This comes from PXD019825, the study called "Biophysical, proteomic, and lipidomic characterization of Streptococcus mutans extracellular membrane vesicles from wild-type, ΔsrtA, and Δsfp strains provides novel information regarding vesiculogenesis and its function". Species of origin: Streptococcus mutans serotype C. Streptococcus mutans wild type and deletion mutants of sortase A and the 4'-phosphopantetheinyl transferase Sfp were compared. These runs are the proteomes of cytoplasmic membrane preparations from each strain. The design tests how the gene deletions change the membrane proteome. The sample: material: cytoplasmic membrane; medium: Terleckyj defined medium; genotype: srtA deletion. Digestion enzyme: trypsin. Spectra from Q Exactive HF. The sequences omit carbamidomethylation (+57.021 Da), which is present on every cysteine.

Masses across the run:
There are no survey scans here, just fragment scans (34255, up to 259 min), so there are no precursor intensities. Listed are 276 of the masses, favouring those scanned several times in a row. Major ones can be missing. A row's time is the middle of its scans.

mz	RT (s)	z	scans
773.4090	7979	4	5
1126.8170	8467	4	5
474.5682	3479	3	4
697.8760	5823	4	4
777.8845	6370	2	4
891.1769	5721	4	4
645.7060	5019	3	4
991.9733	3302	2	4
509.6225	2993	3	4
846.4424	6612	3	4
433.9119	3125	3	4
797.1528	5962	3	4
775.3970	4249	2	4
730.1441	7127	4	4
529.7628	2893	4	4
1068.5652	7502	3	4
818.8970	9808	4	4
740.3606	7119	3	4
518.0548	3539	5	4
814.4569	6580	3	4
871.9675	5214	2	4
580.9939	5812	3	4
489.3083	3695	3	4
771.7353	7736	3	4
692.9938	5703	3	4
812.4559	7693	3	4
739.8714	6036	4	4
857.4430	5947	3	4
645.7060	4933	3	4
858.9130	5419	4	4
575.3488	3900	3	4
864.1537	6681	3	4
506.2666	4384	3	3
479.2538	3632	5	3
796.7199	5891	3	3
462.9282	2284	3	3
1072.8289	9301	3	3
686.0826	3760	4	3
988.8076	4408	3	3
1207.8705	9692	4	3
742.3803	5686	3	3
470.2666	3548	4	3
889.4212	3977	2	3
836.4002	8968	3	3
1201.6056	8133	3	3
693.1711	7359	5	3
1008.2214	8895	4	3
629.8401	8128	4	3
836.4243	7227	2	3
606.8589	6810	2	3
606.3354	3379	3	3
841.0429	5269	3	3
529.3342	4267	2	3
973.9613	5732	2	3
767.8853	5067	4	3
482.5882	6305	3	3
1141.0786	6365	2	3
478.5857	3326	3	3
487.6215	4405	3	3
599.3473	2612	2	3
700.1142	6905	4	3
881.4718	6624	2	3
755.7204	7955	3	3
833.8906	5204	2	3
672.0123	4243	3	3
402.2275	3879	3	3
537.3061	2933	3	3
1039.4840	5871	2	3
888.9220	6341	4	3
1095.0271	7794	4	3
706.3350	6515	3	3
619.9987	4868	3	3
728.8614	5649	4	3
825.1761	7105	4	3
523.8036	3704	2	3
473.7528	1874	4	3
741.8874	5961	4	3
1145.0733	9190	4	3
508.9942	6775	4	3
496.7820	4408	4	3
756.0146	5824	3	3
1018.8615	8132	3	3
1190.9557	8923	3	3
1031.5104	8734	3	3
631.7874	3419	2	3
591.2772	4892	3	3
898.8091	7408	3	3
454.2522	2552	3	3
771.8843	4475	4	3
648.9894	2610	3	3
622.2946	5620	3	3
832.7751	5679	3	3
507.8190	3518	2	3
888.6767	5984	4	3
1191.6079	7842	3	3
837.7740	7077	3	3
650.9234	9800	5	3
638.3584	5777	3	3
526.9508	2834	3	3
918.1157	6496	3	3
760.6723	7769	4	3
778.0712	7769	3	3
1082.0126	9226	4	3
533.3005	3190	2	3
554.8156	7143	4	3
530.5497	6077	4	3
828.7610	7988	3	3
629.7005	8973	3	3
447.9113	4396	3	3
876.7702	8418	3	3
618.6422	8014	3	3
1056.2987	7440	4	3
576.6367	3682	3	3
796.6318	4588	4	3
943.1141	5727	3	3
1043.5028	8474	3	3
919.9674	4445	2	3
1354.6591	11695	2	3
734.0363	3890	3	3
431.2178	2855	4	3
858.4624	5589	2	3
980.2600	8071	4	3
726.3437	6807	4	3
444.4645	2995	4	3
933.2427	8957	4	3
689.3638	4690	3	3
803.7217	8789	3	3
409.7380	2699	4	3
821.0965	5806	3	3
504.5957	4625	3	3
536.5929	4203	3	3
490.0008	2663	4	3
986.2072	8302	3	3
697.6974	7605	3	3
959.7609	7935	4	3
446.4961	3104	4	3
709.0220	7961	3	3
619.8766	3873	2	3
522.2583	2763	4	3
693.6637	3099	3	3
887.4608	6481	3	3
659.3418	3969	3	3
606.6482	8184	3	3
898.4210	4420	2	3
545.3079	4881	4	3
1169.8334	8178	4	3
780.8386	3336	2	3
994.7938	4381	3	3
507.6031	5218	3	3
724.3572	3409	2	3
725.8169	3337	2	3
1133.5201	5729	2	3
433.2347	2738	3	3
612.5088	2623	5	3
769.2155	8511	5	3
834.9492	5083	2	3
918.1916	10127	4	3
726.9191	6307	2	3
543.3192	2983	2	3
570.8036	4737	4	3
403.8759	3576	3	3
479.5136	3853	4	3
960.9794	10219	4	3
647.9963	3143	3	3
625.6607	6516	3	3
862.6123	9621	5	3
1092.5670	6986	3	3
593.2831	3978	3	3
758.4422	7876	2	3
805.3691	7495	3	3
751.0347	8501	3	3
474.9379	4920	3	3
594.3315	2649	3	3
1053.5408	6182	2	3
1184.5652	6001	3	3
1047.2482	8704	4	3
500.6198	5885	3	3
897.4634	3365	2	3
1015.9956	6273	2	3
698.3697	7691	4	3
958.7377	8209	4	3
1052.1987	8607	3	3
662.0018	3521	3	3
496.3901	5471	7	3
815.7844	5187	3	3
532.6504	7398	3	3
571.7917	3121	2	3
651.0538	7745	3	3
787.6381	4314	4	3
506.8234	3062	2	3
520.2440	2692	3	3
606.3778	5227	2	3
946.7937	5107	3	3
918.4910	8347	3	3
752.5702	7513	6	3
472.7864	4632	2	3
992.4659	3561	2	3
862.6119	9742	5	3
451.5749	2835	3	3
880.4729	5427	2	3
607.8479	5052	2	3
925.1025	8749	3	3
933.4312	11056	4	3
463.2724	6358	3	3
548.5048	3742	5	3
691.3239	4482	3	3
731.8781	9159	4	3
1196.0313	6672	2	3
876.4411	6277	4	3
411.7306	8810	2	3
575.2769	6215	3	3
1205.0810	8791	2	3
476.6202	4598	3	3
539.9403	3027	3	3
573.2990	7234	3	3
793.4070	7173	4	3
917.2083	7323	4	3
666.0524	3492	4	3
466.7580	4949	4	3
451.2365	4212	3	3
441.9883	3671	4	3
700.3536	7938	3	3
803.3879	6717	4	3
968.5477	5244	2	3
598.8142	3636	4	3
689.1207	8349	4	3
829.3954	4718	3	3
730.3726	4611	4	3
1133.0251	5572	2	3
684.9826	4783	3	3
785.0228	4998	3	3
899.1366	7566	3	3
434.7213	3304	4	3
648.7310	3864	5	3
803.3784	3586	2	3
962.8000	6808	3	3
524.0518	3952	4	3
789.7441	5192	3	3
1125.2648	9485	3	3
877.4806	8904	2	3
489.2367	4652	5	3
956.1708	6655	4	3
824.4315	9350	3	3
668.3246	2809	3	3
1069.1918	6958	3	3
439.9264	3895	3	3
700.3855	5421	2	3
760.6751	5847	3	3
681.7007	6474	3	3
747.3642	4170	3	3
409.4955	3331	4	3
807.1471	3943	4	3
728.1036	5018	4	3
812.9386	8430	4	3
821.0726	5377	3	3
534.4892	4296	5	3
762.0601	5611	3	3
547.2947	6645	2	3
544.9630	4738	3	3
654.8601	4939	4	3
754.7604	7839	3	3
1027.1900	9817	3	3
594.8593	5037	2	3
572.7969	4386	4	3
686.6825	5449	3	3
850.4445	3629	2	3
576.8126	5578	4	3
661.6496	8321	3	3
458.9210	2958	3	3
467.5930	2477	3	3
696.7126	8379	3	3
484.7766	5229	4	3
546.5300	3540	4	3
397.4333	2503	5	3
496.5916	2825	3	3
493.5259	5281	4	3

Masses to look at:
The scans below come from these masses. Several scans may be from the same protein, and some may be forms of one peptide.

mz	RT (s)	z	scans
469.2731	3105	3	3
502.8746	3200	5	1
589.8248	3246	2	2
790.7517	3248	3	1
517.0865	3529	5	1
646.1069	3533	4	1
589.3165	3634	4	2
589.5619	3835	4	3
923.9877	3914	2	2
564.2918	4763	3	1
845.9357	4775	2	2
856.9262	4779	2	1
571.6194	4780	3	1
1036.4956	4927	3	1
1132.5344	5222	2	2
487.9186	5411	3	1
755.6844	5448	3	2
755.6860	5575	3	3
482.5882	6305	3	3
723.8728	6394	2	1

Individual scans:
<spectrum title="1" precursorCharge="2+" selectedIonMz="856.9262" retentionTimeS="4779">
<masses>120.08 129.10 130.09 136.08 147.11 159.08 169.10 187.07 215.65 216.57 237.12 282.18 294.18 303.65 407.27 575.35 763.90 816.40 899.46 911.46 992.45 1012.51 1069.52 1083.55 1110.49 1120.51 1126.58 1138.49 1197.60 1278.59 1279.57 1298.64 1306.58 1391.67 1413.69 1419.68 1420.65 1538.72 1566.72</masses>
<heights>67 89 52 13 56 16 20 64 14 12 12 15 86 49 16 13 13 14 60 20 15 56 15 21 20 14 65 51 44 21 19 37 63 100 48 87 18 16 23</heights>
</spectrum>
Proposed sequence: unidentified

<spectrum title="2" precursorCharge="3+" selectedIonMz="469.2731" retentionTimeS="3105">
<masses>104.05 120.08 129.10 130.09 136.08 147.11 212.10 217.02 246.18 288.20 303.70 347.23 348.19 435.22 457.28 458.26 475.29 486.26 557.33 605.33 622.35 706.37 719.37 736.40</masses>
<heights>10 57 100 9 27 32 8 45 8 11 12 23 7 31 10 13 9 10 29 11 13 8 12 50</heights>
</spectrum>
Proposed sequence: VKIDTINFQTVK - 99%
Source protein: Oligopeptide ABC transporter, substrate-binding protein OppA (oppA, Q8DW25)
Marked peaks: 120.08 is Imm-F, 129.10 is y1-H2O, 130.09 is y1-NH3, 147.11 is y1, 246.18 is y2, 347.23 is y3, 457.28 is y4-H2O, 458.26 is y4-NH3, 475.29 is y4, 557.33 is b5, 605.33 is y5-NH3, 622.35 is y5, 719.37 is y6-NH3, 736.40 is y6

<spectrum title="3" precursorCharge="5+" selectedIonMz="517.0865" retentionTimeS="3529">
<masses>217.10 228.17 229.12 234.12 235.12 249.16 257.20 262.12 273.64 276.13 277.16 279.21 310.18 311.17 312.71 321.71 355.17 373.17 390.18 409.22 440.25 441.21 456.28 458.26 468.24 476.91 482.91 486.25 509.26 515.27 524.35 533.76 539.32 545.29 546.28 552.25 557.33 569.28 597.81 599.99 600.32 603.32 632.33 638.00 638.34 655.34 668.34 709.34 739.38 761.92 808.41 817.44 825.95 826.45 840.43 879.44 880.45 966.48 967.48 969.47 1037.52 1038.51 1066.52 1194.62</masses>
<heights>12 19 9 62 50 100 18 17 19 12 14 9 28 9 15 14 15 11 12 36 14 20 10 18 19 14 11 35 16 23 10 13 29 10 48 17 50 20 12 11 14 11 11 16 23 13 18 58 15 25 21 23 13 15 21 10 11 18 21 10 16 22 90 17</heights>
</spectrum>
Proposed sequence: VKIDTINFQTVKKPETAVQMYK - 99%
Source protein: Oligopeptide ABC transporter, substrate-binding protein OppA (oppA, Q8DW25)
Marked peaks: 228.17 is b2, 310.18 is y2, 390.18 is int. NFQ, 441.21 is y3, 456.28 is b4, 458.26 is int. KIDT, 533.76 is y9^2, 539.32 is b5-H2O, 552.25 is y4-NH3, 557.33 is b5, 569.28 is y4, 597.81 is y10^2, 599.99 is y15^3, 600.32 is y15^3 iso1, 638.00 is y16^3, 638.34 is y16^3 iso1, 668.34 is y5, 739.38 is y6, 761.92 is y13^2, 817.44 is y14-NH3^2, 825.95 is y14^2, 826.45 is y14^2 iso1, 840.43 is y7, 969.47 is y8, 1066.52 is y9, 1194.62 is y10
Probably mixed in: YIEDPHTAVASAVYHAYR (4+), giving 277.16 is b2, 409.22 is y3, 546.28 is y4, 709.34 is y5, 808.41 is y6, 879.44 is y7, 966.48 is y8, 1037.52 is y9

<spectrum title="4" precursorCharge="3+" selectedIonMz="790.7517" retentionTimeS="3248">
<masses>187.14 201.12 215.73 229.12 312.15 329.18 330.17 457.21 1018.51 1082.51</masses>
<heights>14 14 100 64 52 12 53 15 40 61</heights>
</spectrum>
Proposed sequence: IDTINFQTVKKPETAVQM(ox)YK - 60%
Source protein: Oligopeptide ABC transporter, substrate-binding protein OppA (oppA, Q8DW25), if the peptide is right
Marked peaks: 201.12 is a2, 229.12 is b2, 312.15 is b3-H2O, 329.18 is int. TIN, 330.17 is b3, 457.21 is y3, 1082.51 is y9

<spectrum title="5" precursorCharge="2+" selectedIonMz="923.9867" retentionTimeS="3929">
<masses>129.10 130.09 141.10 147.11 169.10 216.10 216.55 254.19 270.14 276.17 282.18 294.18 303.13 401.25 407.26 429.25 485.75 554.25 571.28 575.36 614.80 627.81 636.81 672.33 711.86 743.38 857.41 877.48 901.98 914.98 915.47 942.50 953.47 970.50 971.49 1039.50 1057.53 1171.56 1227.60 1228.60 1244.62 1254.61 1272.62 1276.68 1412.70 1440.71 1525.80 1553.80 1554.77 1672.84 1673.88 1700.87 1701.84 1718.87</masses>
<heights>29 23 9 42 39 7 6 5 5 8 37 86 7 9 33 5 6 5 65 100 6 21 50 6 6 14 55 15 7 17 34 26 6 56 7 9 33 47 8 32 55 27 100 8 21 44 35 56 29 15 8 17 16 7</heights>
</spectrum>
Proposed sequence: RGELDTANISNTPALFK - 99%
Source protein: Oligopeptide ABC transporter, substrate-binding protein OppA (oppA, Q8DW25)
Marked peaks: 129.10 is y1-H2O, 130.09 is y1-NH3, 141.10 is int. PA-CO, 147.11 is y1, 169.10 is int. PA, 216.10 is int. NT, 270.14 is int. TPA, 276.17 is y2-H2O, 282.18 is int. PAL, 294.18 is y2, 303.13 is int. SNT, 407.26 is y3, 429.25 is int. PALF, 485.75 is b9^2, 554.25 is b5-NH3, 571.28 is b5, 575.36 is y5, 627.81 is b12-H2O^2, 636.81 is b12^2, 672.33 is b6, 857.41 is b8, 877.48 is y8, 914.98 is prec-H2O^2, 915.47 is prec-NH3^2, 942.50 is a9, 953.47 is b9-NH3, 970.50 is b9, 1057.53 is b10, 1171.56 is b11, 1244.62 is a12, 1254.61 is b12-H2O, 1272.62 is b12, 1276.68 is y12, 1440.71 is b14, 1525.80 is a15, 1553.80 is b15, 1672.84 is y16-H2O, 1700.87 is b16

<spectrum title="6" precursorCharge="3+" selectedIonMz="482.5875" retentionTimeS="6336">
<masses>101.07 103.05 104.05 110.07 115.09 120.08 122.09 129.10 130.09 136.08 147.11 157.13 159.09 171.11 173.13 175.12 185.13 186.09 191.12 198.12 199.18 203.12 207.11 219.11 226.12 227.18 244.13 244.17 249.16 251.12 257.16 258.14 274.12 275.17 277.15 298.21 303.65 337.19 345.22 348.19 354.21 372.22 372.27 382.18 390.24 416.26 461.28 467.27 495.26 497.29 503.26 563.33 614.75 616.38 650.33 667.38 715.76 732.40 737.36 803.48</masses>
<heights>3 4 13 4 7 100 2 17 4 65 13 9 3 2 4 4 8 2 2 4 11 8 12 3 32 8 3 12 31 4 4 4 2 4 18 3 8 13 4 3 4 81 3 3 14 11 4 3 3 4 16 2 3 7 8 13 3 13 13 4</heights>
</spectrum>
Proposed sequence: YLLAFTSFMPQK - 99%
Source protein: Oligopeptide ABC transporter, substrate-binding protein OppA (oppA, Q8DW25)
Marked peaks: 101.07 is Imm-Q, 104.05 is Imm-M, 120.08 is Imm-F, 129.10 is y1-H2O, 130.09 is y1-NH3, 136.08 is Imm-Y, 147.11 is y1, 157.13 is int. LA-CO, 185.13 is int. LA, 191.12 is int. AF-CO, 198.12 is int. PQ-CO, 199.18 is int. LL-CO, 219.11 is int. AF, 226.12 is int. PQ, 227.18 is int. LL, 249.16 is a2, 257.16 is y2-H2O, 258.14 is y2-NH3, 275.17 is y2, 277.15 is b2, 298.21 is int. LLA, 354.21 is y3-H2O, 372.22 is y3, 390.24 is b3, 461.28 is b4, 503.26 is y4, 650.33 is y5, 737.36 is y6

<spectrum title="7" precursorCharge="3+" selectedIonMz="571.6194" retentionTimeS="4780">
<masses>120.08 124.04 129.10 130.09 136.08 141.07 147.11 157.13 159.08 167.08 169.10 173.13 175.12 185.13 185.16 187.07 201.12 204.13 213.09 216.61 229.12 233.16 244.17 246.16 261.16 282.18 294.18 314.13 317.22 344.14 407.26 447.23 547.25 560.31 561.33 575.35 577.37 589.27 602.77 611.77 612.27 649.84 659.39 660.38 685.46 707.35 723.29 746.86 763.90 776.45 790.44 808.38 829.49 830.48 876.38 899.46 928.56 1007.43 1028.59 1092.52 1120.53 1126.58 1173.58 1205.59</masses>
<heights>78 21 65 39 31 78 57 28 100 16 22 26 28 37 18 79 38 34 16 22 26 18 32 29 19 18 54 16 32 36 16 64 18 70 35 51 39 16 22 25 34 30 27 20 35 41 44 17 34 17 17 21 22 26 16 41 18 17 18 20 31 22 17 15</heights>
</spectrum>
Proposed sequence: unidentified

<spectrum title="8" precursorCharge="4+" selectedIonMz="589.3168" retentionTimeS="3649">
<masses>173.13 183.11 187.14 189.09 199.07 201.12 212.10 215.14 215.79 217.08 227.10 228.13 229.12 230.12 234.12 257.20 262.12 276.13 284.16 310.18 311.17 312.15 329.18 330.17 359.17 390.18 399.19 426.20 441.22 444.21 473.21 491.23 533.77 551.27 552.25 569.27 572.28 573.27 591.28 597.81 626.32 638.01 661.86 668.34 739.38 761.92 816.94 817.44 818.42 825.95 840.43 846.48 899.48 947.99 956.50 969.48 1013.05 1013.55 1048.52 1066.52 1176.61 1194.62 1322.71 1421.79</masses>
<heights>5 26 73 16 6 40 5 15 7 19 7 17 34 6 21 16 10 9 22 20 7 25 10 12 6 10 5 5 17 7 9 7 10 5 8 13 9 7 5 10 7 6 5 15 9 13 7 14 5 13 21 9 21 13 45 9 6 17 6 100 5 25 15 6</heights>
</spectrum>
Against scan 3, this peptide measures about 227.16 Da lighter. The peaks in common include scan 3's y8, y9, y9^2, y10, y10^2, y13^2, y14^2 and y16^3. Moved by the same mass: scan 3's b4 to 229.12 (b2 here), b5 to 330.17 (b3 here).
Proposed sequence: IDTINFQTVKKPETAVQMYK - 99%
Source protein: Oligopeptide ABC transporter, substrate-binding protein OppA (oppA, Q8DW25)
Marked peaks: 187.14 is int. TI-CO, 189.09 is int. DT-CO, 199.07 is int. DT-H2O, 201.12 is a2, 215.14 is int. TI, 217.08 is int. DT, 227.10 is int. PE, 228.13 is int. IN, 229.12 is b2, 234.12 is int. NF-CO, 257.20 is int. KK, 262.12 is int. NF, 276.13 is int. FQ, 310.18 is y2, 312.15 is b3-H2O, 329.18 is int. TIN, 330.17 is b3, 359.17 is int. VQM, 390.18 is int. NFQ, 399.19 is int. PETA, 441.22 is y3, 444.21 is int. DTIN, 491.23 is int. NFQT, 533.77 is y9^2, 551.27 is y4-H2O, 552.25 is y4-NH3, 569.27 is y4, 597.81 is y10^2, 638.01 is y16^3, 661.86 is y11^2, 668.34 is y5, 739.38 is y6, 761.92 is y13^2, 816.94 is y14-H2O^2, 817.44 is y14-NH3^2, 825.95 is y14^2, 840.43 is y7, 899.48 is y15^2, 947.99 is y16-NH3^2, 956.50 is y16^2, 969.48 is y8, 1013.05 is y17^2, 1048.52 is y9-H2O, 1066.52 is y9, 1176.61 is y10-H2O, 1194.62 is y10, 1322.71 is y11, 1421.79 is y12

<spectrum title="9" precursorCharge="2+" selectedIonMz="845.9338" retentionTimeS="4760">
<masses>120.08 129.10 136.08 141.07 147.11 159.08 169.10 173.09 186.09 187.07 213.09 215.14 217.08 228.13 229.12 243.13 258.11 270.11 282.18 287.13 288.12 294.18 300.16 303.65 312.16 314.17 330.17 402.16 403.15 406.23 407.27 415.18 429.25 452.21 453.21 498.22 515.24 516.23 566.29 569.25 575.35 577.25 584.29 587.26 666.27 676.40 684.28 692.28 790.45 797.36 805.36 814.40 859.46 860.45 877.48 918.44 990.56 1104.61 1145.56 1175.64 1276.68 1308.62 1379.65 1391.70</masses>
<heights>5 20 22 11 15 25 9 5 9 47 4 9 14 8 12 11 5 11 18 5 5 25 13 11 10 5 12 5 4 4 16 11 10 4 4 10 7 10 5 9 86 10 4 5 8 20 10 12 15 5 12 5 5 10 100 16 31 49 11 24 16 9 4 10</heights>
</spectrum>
Compared with scan 5, the neutral mass is about 156.11 Da lighter. Recurring here: scan 5's y1, y2, y3, y5, y8 and y12. Shifted by that mass: that scan's b5 to 415.18 (b4 here), b6 to 516.23 (b5 here), b9 to 814.40 (b8 here).
Proposed sequence: GELDTANISNTPALFK - 99%
Source protein: Oligopeptide ABC transporter, substrate-binding protein OppA (oppA, Q8DW25)
Marked peaks: 120.08 is Imm-F, 129.10 is y1-H2O, 147.11 is y1, 159.08 is a2, 169.10 is int. PA, 173.09 is int. TA, 186.09 is int. AN, 187.07 is b2, 215.14 is int. EL-CO, 217.08 is int. DT, 228.13 is int. NI, 229.12 is int. LD, 243.13 is int. EL, 270.11 is int. DTA-H2O, 282.18 is int. PAL, 287.13 is int. TAN, 288.12 is int. DTA, 294.18 is y2, 300.16 is b3, 312.16 is int. LDT-H2O, 330.17 is int. LDT, 402.16 is int. DTAN, 407.27 is y3, 415.18 is b4, 429.25 is int. PALF, 498.22 is b5-H2O, 516.23 is b5, 569.25 is b6-H2O, 575.35 is y5, 587.26 is b6, 676.40 is y6, 684.28 is b7-NH3, 790.45 is y7, 797.36 is b8-NH3, 814.40 is b8, 859.46 is y8-H2O, 860.45 is y8-NH3, 877.48 is y8, 990.56 is y9, 1104.61 is y10, 1175.64 is y11, 1276.68 is y12, 1391.70 is y13

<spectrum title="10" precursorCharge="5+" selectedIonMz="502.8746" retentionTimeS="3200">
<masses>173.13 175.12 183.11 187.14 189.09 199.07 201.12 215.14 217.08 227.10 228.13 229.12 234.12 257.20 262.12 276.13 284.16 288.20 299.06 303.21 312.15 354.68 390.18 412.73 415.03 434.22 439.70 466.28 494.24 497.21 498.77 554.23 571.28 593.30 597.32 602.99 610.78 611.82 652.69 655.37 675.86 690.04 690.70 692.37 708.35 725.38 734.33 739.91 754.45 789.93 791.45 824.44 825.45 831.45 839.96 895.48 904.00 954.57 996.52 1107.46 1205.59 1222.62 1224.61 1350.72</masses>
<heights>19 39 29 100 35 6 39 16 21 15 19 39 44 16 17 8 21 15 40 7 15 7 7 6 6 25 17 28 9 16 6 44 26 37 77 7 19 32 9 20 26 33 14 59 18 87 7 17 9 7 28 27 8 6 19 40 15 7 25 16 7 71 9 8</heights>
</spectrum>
Relative to scan 8, this peptide measures about 156.10 Da heavier. Shared peaks include that scan's b2. Shifted by that mass: scan 8's y2 to 466.28 (y3 here), y3 to 597.32 (y4 here), y4 to 725.38 (y5 here), y5 to 824.44 (y6 here), y6 to 895.48 (y7 here).
Proposed sequence: IDTINFQTVKKPETAVQMYKR - 99%
Source protein: Oligopeptide ABC transporter, substrate-binding protein OppA (oppA, Q8DW25)
Marked peaks: 175.12 is y1, 187.14 is int. TI-CO, 189.09 is int. DT-CO, 199.07 is int. DT-H2O, 201.12 is a2, 215.14 is int. TI, 217.08 is int. DT, 227.10 is int. PE, 228.13 is int. IN, 229.12 is b2, 234.12 is int. NF-CO, 257.20 is int. KK, 262.12 is int. NF, 276.13 is int. FQ, 303.21 is y2, 312.15 is b3-H2O, 354.68 is y5-NH3^2, 390.18 is int. NFQ, 412.73 is y6^2, 466.28 is y3, 498.77 is y8^2, 597.32 is y4, 602.99 is y15^3, 611.82 is y10^2, 675.86 is y11^2, 690.04 is y17^3, 708.35 is y5-NH3, 725.38 is y5, 739.91 is y12^2, 824.44 is y6, 831.45 is y14-NH3^2, 839.96 is y14^2, 895.48 is y7, 904.00 is y15^2, 996.52 is y8, 1205.59 is y10-NH3, 1222.62 is y10, 1350.72 is y11

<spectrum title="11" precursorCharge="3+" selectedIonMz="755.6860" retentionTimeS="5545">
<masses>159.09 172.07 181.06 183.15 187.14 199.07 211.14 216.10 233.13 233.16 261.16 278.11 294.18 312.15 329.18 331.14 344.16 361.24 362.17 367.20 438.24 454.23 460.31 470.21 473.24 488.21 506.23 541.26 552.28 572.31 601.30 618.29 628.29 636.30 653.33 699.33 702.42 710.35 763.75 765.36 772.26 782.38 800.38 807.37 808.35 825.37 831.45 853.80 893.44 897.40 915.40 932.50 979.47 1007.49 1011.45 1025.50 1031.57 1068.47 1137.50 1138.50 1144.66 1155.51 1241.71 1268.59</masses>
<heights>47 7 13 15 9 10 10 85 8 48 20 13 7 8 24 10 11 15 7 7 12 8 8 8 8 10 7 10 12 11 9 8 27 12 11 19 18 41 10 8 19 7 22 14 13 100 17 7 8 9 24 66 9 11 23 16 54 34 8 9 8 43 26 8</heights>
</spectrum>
Proposed sequence: SQIYSGPYTLSGWN(deam)GTNGSFK - 99%
Source protein: Oligopeptide ABC transporter, substrate-binding protein OppA (oppA, Q8DW25)
Marked peaks: 159.09 is Imm-W, 172.07 is int. NG, 199.07 is b2-NH3, 216.10 is b2, 294.18 is y2, 312.15 is b3-NH3, 329.18 is b3, 331.14 is int. SGW, 344.16 is int. PYT-H2O, 362.17 is int. PYT, 438.24 is y4, 506.23 is y9^2, 552.28 is y5, 618.29 is b6-H2O, 636.30 is b6, 653.33 is y6, 710.35 is y7, 807.37 is y8-H2O, 808.35 is y8-NH3, 825.37 is y8, 1011.45 is y9, 1068.47 is y10, 1137.50 is y11-H2O, 1138.50 is y11-H2O iso1, 1155.51 is y11, 1268.59 is y12

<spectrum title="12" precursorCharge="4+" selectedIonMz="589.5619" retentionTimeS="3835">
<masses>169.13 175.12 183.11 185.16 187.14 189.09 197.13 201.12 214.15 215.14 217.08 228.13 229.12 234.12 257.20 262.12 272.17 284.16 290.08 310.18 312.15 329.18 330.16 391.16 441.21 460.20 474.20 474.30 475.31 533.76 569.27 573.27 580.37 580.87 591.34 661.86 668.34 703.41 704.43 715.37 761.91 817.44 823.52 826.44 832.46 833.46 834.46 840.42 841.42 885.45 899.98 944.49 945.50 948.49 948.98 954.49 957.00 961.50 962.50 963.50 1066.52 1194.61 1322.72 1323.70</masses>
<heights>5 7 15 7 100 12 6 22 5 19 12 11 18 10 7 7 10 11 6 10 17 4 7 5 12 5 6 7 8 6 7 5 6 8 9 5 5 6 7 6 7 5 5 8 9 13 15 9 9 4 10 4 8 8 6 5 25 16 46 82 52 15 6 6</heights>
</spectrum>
Compared with scan 8, this peptide measures about 0.98 Da heavier. The peaks in common include that scan's y5, y7, y9, y9^2, y10, y11, y11^2 and y13^2. Moved by the same mass, divided by the ion's charge: that scan's y14^2 to 826.44, y15^2 to 899.98, y16^2 to 957.00.
Proposed sequence: IDTINFQ(deam)TVKKPETAVQMYK - 90%; alternatively IDTIN(deam)FQTVKKPETAVQMYK - 5%
The doubt is over which residue is modified.
Source protein: Oligopeptide ABC transporter, substrate-binding protein OppA (oppA, Q8DW25)
Marked peaks (best match): 201.12 is a2, 229.12 is b2, 310.18 is y2, 312.15 is b3-H2O, 329.18 is int. TIN, 330.16 is b3, 391.16 is int. NFQ(deam), 441.21 is y3, 533.76 is y9^2, 569.27 is y4, 661.86 is y11^2, 668.34 is y5, 761.91 is y13^2, 817.44 is y14-H2O^2, 826.44 is y14^2, 840.42 is y7, 899.98 is y15^2, 948.49 is y16-NH3^2, 957.00 is y16^2, 1066.52 is y9, 1194.61 is y10, 1322.72 is y11

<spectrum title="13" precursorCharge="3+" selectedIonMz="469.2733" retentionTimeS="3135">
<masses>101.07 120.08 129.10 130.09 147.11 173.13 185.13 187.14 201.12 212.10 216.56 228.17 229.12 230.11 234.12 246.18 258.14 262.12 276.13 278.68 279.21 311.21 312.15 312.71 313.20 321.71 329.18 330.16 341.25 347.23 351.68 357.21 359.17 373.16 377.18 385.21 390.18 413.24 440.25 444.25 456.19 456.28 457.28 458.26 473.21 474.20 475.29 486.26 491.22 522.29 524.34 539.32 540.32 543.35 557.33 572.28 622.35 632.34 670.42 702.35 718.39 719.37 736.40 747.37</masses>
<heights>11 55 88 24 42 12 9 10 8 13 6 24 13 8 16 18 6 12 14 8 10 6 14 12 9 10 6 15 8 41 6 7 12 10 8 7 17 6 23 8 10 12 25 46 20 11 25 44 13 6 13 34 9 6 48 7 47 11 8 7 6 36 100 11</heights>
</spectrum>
The same precursor as scan 2. Recurring here: scan 2's b5, y1, y2, y3, y4, y5 and y6.
Proposed sequence: VKIDTINFQTVK - 99%
Source protein: Oligopeptide ABC transporter, substrate-binding protein OppA (oppA, Q8DW25)
Marked peaks: 101.07 is Imm-Q, 120.08 is Imm-F, 129.10 is y1-H2O, 130.09 is y1-NH3, 147.11 is y1, 173.13 is int. TV-CO, 201.12 is int. TV, 212.10 is int. QT-H2O, 228.17 is b2, 229.12 is int. ID, 230.11 is int. QT, 234.12 is int. NF-CO, 246.18 is y2, 262.12 is int. NF, 276.13 is int. FQ, 312.15 is int. IDT-H2O, 330.16 is int. IDT, 341.25 is b3, 347.23 is y3, 357.21 is int. KID, 359.17 is int. FQT-H2O, 377.18 is int. FQT, 390.18 is int. NFQ, 456.28 is b4, 457.28 is y4-H2O, 458.26 is y4-NH3, 475.29 is y4, 491.22 is int. NFQT, 539.32 is b5-H2O, 557.33 is b5, 622.35 is y5, 670.42 is b6, 718.39 is y6-H2O, 719.37 is y6-NH3, 736.40 is y6

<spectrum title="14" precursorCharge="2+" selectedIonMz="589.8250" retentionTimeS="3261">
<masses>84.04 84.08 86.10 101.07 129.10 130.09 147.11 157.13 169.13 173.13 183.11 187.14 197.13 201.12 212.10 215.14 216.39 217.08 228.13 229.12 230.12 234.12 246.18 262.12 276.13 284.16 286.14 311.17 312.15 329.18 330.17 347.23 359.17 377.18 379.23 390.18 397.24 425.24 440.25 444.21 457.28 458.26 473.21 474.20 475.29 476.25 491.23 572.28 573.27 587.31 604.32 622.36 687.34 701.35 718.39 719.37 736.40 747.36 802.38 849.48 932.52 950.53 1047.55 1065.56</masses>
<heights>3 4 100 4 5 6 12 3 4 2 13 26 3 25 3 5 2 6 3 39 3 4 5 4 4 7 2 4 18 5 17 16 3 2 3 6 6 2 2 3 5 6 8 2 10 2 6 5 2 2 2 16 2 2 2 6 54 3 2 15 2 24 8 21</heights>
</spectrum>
Relative to scan 2, this peptide measures about 227.16 Da lighter. Shared peaks include scan 2's y1, y2, y3, y4, y5 and y6. Shifted by that mass: that scan's b5 to 330.17 (b3 here).
Proposed sequence: IDTINFQTVK - 99%
Source protein: Oligopeptide ABC transporter, substrate-binding protein OppA (oppA, Q8DW25)
Marked peaks: 84.04 is Imm-Q-NH3, 84.08 is Imm-K-NH3, 86.10 is Imm-L/I, 101.07 is Imm-Q, 129.10 is y1-H2O, 130.09 is y1-NH3, 147.11 is y1, 187.14 is int. TI-CO, 197.13 is int. TI-H2O, 201.12 is a2, 215.14 is int. TI, 217.08 is int. DT, 228.13 is int. IN, 229.12 is b2, 234.12 is int. NF-CO, 246.18 is y2, 262.12 is int. NF, 276.13 is int. FQ, 311.17 is int. TIN-H2O, 312.15 is b3-H2O, 329.18 is int. TIN, 330.17 is b3, 347.23 is y3, 359.17 is int. FQT-H2O, 377.18 is int. FQT, 390.18 is int. NFQ, 444.21 is int. DTIN, 457.28 is y4-H2O, 458.26 is y4-NH3, 475.29 is y4, 491.23 is int. NFQT, 622.36 is y5, 718.39 is y6-H2O, 719.37 is y6-NH3, 736.40 is y6, 849.48 is y7, 932.52 is y8-H2O, 950.53 is y8, 1047.55 is y9-H2O, 1065.56 is y9

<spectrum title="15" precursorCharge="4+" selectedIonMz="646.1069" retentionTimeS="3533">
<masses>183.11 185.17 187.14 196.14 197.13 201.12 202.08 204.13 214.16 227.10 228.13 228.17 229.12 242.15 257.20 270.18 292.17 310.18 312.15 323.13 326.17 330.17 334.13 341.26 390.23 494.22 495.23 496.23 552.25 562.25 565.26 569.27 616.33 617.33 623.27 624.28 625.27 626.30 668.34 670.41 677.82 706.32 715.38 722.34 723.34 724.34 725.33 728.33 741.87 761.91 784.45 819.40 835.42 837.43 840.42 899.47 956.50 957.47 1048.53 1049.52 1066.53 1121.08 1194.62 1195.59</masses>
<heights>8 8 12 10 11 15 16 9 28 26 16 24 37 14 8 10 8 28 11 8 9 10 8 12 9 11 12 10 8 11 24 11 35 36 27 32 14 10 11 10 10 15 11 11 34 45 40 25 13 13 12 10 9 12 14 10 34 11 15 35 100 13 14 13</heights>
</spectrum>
The same neutral mass as scan 3, in a different charge state and at about the same time. Shared peaks include scan 3's b2, y2, y4, y5, y7, y9, y10 and y13^2.
Proposed sequence: VKIDTINFQTVKKPETAVQMYK - 99%
Source protein: Oligopeptide ABC transporter, substrate-binding protein OppA (oppA, Q8DW25)
Marked peaks: 228.17 is b2, 292.17 is y2-H2O, 310.18 is y2, 312.15 is int. IDT-H2O, 330.17 is int. IDT, 341.26 is b3, 552.25 is y4-NH3, 569.27 is y4, 668.34 is y5, 670.41 is b6, 722.34 is y6-NH3, 761.91 is y13^2, 784.45 is b7, 840.42 is y7, 899.47 is y15^2, 956.50 is y16^2, 1048.53 is y9-H2O, 1066.53 is y9, 1121.08 is y19^2, 1194.62 is y10

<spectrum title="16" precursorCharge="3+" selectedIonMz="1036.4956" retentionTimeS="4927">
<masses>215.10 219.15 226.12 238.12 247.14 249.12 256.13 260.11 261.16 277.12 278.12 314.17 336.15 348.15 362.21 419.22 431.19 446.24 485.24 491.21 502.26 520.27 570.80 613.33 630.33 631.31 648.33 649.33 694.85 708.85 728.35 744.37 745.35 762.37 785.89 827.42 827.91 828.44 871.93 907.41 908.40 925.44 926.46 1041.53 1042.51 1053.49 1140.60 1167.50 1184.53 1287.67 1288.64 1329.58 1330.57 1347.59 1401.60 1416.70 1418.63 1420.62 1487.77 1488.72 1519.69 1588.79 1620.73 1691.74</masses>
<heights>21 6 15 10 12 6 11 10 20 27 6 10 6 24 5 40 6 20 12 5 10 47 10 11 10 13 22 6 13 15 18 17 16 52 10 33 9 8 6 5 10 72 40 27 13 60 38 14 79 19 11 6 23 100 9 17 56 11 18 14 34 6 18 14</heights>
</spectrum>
Proposed sequence: ANKGNKDVVDVFEATTAYMQYNQTGTNK - 99%
Source protein: Oligopeptide ABC transporter, substrate-binding protein OppA (oppA, Q8DW25)
Marked peaks: 215.10 is int. DV, 219.15 is int. VF-CO, 247.14 is int. VF, 249.12 is int. FE-CO, 260.11 is int. MQ, 261.16 is y2, 277.12 is int. FE, 336.15 is int. TAY, 348.15 is int. FEA, 362.21 is y3, 419.22 is y4, 485.24 is b5, 502.26 is y5-H2O, 520.27 is y5, 570.80 is b11^2, 613.33 is b6, 630.33 is y6-H2O, 631.31 is y6-NH3, 648.33 is y6, 708.85 is b13^2, 744.37 is b14^2, 745.35 is y7-NH3, 762.37 is y7, 785.89 is b15-H2O^2, 827.42 is b8, 871.93 is b17-H2O^2, 907.41 is y8-H2O, 908.40 is y8-NH3, 925.44 is y8, 1041.53 is b10, 1053.49 is y9, 1140.60 is b11, 1167.50 is y10-NH3, 1184.53 is y10, 1287.67 is b12, 1329.58 is y11-H2O, 1330.57 is y11-NH3, 1347.59 is y11, 1401.60 is y12-NH3, 1416.70 is b13, 1418.63 is y12, 1487.77 is b14, 1519.69 is y13, 1588.79 is b15, 1620.73 is y14, 1691.74 is y15

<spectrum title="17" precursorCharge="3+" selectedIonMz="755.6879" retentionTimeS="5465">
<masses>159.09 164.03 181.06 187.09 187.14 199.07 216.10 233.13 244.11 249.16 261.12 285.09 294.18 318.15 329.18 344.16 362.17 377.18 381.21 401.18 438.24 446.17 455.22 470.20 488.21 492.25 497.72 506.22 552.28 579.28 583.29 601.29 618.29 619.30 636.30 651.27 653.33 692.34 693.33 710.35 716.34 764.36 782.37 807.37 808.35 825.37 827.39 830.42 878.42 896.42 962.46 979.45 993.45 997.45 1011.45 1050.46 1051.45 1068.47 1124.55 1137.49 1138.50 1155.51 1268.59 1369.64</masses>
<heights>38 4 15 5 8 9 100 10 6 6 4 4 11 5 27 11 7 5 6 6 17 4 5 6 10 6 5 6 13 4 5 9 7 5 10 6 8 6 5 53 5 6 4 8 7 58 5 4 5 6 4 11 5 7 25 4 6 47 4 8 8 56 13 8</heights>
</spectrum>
Same precursor as scan 11. The peaks in common include scan 11's y5, y6, y7, y8, y9, y10, y11 and y12.
Proposed sequence: SQIYSGPYTLSGWN(deam)GTNGSFK - 99%
Source protein: Oligopeptide ABC transporter, substrate-binding protein OppA (oppA, Q8DW25)
Marked peaks: 159.09 is Imm-W, 199.07 is b2-NH3, 216.10 is b2, 233.13 is int. PY-CO, 244.11 is int. GW, 261.12 is int. PY, 294.18 is y2, 318.15 is int. GPY, 329.18 is b3, 344.16 is int. PYT-H2O, 362.17 is int. PYT, 381.21 is y3, 438.24 is y4, 446.17 is int. SGWN(deam), 492.25 is b4, 497.72 is y9-NH3^2, 552.28 is y5, 579.28 is b5, 618.29 is b6-H2O, 636.30 is b6, 653.33 is y6, 692.34 is y7-H2O, 693.33 is y7-NH3, 710.35 is y7, 807.37 is y8-H2O, 808.35 is y8-NH3, 825.37 is y8, 896.42 is b8, 979.45 is b9-H2O, 993.45 is y9-H2O, 997.45 is b9, 1011.45 is y9, 1050.46 is y10-H2O, 1051.45 is y10-NH3, 1068.47 is y10, 1137.49 is y11-H2O, 1138.50 is y11-H2O iso1, 1155.51 is y11, 1268.59 is y12, 1369.64 is y13

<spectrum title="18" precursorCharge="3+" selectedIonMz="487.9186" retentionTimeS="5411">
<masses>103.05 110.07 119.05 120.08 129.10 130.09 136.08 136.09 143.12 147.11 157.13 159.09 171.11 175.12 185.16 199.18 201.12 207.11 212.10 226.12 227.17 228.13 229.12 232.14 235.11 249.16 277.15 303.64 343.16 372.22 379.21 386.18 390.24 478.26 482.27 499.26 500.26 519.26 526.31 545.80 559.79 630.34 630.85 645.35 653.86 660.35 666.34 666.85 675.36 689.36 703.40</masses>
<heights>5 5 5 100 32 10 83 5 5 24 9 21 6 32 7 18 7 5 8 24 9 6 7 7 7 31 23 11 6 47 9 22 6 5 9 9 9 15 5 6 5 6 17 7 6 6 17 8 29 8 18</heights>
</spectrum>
Against scan 6, this peptide measures about 15.99 Da heavier. The peaks in common include that scan's b2, b3, y1 and y3. Shifted by that mass: that scan's y4 to 519.26.
Proposed sequence: YLLAFTSFM(ox)PQK - 90%
Source protein: Oligopeptide ABC transporter, substrate-binding protein OppA (oppA, Q8DW25)
Marked peaks: 120.08 is Imm-F, 129.10 is y1-H2O, 130.09 is y1-NH3, 136.08 is Imm-Y, 147.11 is y1, 199.18 is int. LL-CO, 207.11 is int. SF-CO, 226.12 is int. PQ, 227.17 is int. LL, 235.11 is int. SF, 249.16 is a2, 277.15 is b2, 372.22 is y3, 390.24 is b3, 519.26 is y4, 689.36 is y6-CH4SO

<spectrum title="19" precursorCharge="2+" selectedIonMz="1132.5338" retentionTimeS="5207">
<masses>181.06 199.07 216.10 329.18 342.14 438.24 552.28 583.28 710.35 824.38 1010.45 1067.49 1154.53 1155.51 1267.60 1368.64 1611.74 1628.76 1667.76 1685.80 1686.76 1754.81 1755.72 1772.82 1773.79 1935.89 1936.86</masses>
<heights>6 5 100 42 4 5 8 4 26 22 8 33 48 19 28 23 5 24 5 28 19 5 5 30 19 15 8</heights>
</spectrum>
Compared with scan 11, the neutral mass is about 0.98 Da lighter. Shared peaks include scan 11's b2, b3, y4, y5 and y7. Moved by the same mass: scan 11's y8 to 824.38, y9 to 1010.45, y10 to 1067.49, y11 to 1154.53, y12 to 1267.60.
Proposed sequence: SQIYSGPYTLSGWNGTNGSFK - 99%
Source protein: Oligopeptide ABC transporter, substrate-binding protein OppA (oppA, Q8DW25)
Marked peaks: 199.07 is b2-NH3, 216.10 is b2, 329.18 is b3, 438.24 is y4, 552.28 is y5, 710.35 is y7, 824.38 is y8, 1010.45 is y9, 1067.49 is y10, 1154.53 is y11, 1267.60 is y12, 1368.64 is y13, 1611.74 is b15, 1628.76 is y15, 1667.76 is y16-H2O, 1685.80 is y16, 1754.81 is y17-H2O, 1772.82 is y17, 1935.89 is y18

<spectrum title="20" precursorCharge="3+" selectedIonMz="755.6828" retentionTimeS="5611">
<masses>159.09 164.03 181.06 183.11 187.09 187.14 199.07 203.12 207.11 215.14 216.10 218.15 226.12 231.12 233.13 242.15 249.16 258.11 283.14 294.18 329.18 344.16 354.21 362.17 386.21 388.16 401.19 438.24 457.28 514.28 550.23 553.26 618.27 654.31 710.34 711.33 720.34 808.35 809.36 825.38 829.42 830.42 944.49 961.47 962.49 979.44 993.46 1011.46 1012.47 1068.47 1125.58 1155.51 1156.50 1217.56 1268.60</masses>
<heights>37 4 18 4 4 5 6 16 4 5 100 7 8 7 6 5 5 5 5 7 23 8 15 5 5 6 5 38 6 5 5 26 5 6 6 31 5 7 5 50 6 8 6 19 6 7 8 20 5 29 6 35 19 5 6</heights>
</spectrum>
Same precursor as scan 11. A modification may sit on another residue here, which would move the fragments between the two sites. Shared peaks include scan 11's b3, y2, y4, y8, y9, y10, y11 and y12.
Proposed sequence: SQIYSGPYTLSGWNGTN(deam)GSFK - 99%
Source protein: Oligopeptide ABC transporter, substrate-binding protein OppA (oppA, Q8DW25)
Marked peaks: 159.09 is Imm-W, 187.14 is int. TL-CO, 199.07 is b2-NH3, 215.14 is int. TL, 216.10 is b2, 242.15 is int. QI, 294.18 is y2, 329.18 is b3, 438.24 is y4, 553.26 is y5, 654.31 is y6, 711.33 is y7, 808.35 is y8-NH3, 825.38 is y8, 1011.46 is y9, 1068.47 is y10, 1155.51 is y11, 1268.60 is y12

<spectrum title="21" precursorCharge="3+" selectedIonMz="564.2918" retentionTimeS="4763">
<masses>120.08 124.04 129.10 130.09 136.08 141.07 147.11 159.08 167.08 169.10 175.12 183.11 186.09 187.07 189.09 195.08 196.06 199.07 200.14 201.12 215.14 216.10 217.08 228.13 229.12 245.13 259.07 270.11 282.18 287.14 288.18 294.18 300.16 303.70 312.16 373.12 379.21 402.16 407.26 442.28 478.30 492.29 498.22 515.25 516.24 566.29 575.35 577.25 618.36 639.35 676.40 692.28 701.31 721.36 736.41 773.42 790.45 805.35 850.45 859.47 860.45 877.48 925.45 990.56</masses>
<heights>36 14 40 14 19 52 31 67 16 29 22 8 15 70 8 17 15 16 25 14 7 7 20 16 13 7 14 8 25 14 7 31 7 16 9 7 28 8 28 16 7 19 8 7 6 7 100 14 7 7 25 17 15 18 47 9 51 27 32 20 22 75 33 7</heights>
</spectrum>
The same neutral mass as scan 9, at another charge and at about the same time. Recurring here: that scan's y1, y2, y3, y5, y6, y7, y8 and y9.
Proposed sequence: GELDTANISNTPALFK - 99%
Source protein: Oligopeptide ABC transporter, substrate-binding protein OppA (oppA, Q8DW25)
Marked peaks: 120.08 is Imm-F, 129.10 is y1-H2O, 130.09 is y1-NH3, 147.11 is y1, 159.08 is a2, 169.10 is int. PA, 183.11 is int. IS-H2O, 186.09 is int. AN, 187.07 is b2, 189.09 is int. DT-CO, 199.07 is int. DT-H2O, 200.14 is int. NI-CO, 201.12 is int. IS, 216.10 is int. NT, 217.08 is int. DT, 228.13 is int. NI, 229.12 is int. LD, 282.18 is int. PAL, 287.14 is int. TAN, 288.18 is y5^2, 294.18 is y2, 300.16 is b3, 402.16 is int. DTAN, 407.26 is y3, 478.30 is y4, 498.22 is b5-H2O, 575.35 is y5, 676.40 is y6, 701.31 is b7, 773.42 is y7-NH3, 790.45 is y7, 859.47 is y8-H2O, 860.45 is y8-NH3, 877.48 is y8, 990.56 is y9

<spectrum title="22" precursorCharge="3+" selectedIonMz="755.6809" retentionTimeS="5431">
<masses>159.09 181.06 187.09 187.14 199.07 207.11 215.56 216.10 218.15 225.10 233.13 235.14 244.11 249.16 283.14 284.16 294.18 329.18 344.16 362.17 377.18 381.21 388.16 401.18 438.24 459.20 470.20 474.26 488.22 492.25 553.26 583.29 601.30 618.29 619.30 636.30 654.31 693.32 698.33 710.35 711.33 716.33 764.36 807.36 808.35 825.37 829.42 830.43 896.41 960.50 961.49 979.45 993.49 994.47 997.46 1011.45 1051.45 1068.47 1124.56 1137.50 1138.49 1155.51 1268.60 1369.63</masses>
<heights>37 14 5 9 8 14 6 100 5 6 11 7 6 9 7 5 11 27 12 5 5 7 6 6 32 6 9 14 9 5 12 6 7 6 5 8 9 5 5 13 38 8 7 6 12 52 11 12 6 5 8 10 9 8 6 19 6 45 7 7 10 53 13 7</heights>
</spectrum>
Same precursor as scan 20, but 3 min earlier. The peaks in common include scan 20's y5, y6, y7, y8, y9, y10, y11 and y12.
Proposed sequence: SQIYSGPYTLSGWNGTN(deam)GSFK - 99%
Source protein: Oligopeptide ABC transporter, substrate-binding protein OppA (oppA, Q8DW25)
Marked peaks: 159.09 is Imm-W, 199.07 is b2-NH3, 216.10 is b2, 244.11 is int. GW, 294.18 is y2, 329.18 is b3, 344.16 is int. PYT-H2O, 362.17 is int. PYT, 381.21 is y3, 438.24 is y4, 459.20 is int. WNGT, 492.25 is b4, 553.26 is y5, 618.29 is b6-H2O, 636.30 is b6, 654.31 is y6, 693.32 is y7-H2O, 711.33 is y7, 716.33 is b7-NH3, 807.36 is y8-H2O, 808.35 is y8-NH3, 825.37 is y8, 896.41 is b8, 979.45 is b9-H2O, 997.46 is b9, 1011.45 is y9, 1051.45 is y10-NH3, 1068.47 is y10, 1137.50 is y11-H2O, 1138.49 is y11-NH3, 1155.51 is y11, 1268.60 is y12, 1369.63 is y13

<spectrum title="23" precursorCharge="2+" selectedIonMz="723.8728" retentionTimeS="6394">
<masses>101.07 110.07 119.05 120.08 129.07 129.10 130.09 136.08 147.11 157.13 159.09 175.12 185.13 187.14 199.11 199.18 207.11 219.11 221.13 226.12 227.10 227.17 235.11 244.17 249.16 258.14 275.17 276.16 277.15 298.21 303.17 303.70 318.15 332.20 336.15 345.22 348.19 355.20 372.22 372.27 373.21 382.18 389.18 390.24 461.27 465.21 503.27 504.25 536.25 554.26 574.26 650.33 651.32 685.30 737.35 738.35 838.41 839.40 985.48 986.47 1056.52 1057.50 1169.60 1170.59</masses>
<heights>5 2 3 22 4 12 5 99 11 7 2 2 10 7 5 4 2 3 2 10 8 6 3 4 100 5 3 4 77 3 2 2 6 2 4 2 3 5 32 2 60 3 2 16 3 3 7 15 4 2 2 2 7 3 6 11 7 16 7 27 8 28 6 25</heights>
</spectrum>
Against scan 6, the neutral mass is about 0.99 Da heavier. The peaks in common include scan 6's b2, b3, b4 and y1. Moved by the same mass: that scan's y2 to 276.16, y3 to 373.21, y4 to 504.25, y5 to 651.32, y6 to 738.35.
Proposed sequence: YLLAFTSFMPQ(deam)K - 98%
Source protein: Oligopeptide ABC transporter, substrate-binding protein OppA (oppA, Q8DW25)
Marked peaks: 120.08 is Imm-F, 129.10 is y1-H2O, 130.09 is y1-NH3, 136.08 is Imm-Y, 147.11 is y1, 157.13 is int. LA-CO, 185.13 is int. LA, 199.11 is int. PQ(deam)-CO, 199.18 is int. LL-CO, 207.11 is int. SF-CO, 219.11 is int. AF, 227.10 is int. PQ(deam), 227.17 is int. LL, 235.11 is int. SF, 249.16 is a2, 258.14 is y2-H2O, 276.16 is y2, 277.15 is b2, 298.21 is int. LLA, 318.15 is int. FTS-H2O, 332.20 is int. LAF, 336.15 is int. FTS, 355.20 is y3-H2O, 372.22 is b3-H2O, 373.21 is y3, 390.24 is b3, 461.27 is b4, 504.25 is y4, 651.32 is y5, 738.35 is y6, 839.40 is y7, 986.47 is y8, 1056.52 is b9-H2O, 1057.50 is y9, 1170.59 is y10

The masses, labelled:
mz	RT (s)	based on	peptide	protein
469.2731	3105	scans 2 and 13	VKIDTINFQTVK	oppA
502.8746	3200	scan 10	IDTINFQTVKKPETAVQMYKR	oppA
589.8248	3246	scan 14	IDTINFQTVK	oppA
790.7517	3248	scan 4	IDTINFQTVKKPETAVQM(ox)YK (uncertain)	oppA, if the peptide is right
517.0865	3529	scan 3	VKIDTINFQTVKKPETAVQMYK	oppA
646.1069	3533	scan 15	VKIDTINFQTVKKPETAVQMYK	oppA
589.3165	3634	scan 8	IDTINFQTVKKPETAVQMYK	oppA
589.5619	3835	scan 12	IDTINFQ(deam)TVKKPETAVQMYK (site uncertain)	oppA
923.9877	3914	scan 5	RGELDTANISNTPALFK	oppA
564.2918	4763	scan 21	GELDTANISNTPALFK	oppA
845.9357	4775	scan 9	GELDTANISNTPALFK	oppA
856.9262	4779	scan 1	unknown	-
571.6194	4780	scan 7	unknown	-
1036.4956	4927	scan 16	ANKGNKDVVDVFEATTAYMQYNQTGTNK	oppA
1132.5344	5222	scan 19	SQIYSGPYTLSGWNGTNGSFK	oppA
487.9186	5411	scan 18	YLLAFTSFM(ox)PQK	oppA
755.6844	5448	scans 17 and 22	SQIYSGPYTLSGWN(deam)GTNGSFK	oppA
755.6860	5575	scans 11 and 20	SQIYSGPYTLSGWN(deam)GTNGSFK	oppA
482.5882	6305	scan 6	YLLAFTSFMPQK	oppA
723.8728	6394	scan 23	YLLAFTSFMPQ(deam)K	oppA

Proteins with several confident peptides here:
- Scans 2, 3, 5, 6, 8, 9, 10, 11, 12, 13, 14, 15, 16, 17, 18, 19, 20, 21, 22 and 23: 10 peptides of Oligopeptide ABC transporter, substrate-binding protein OppA (oppA, Q8DW25). These scans cover residues 183-194, 211-231 and 244-310 of its 549 residues. Scan 4 may belong here too.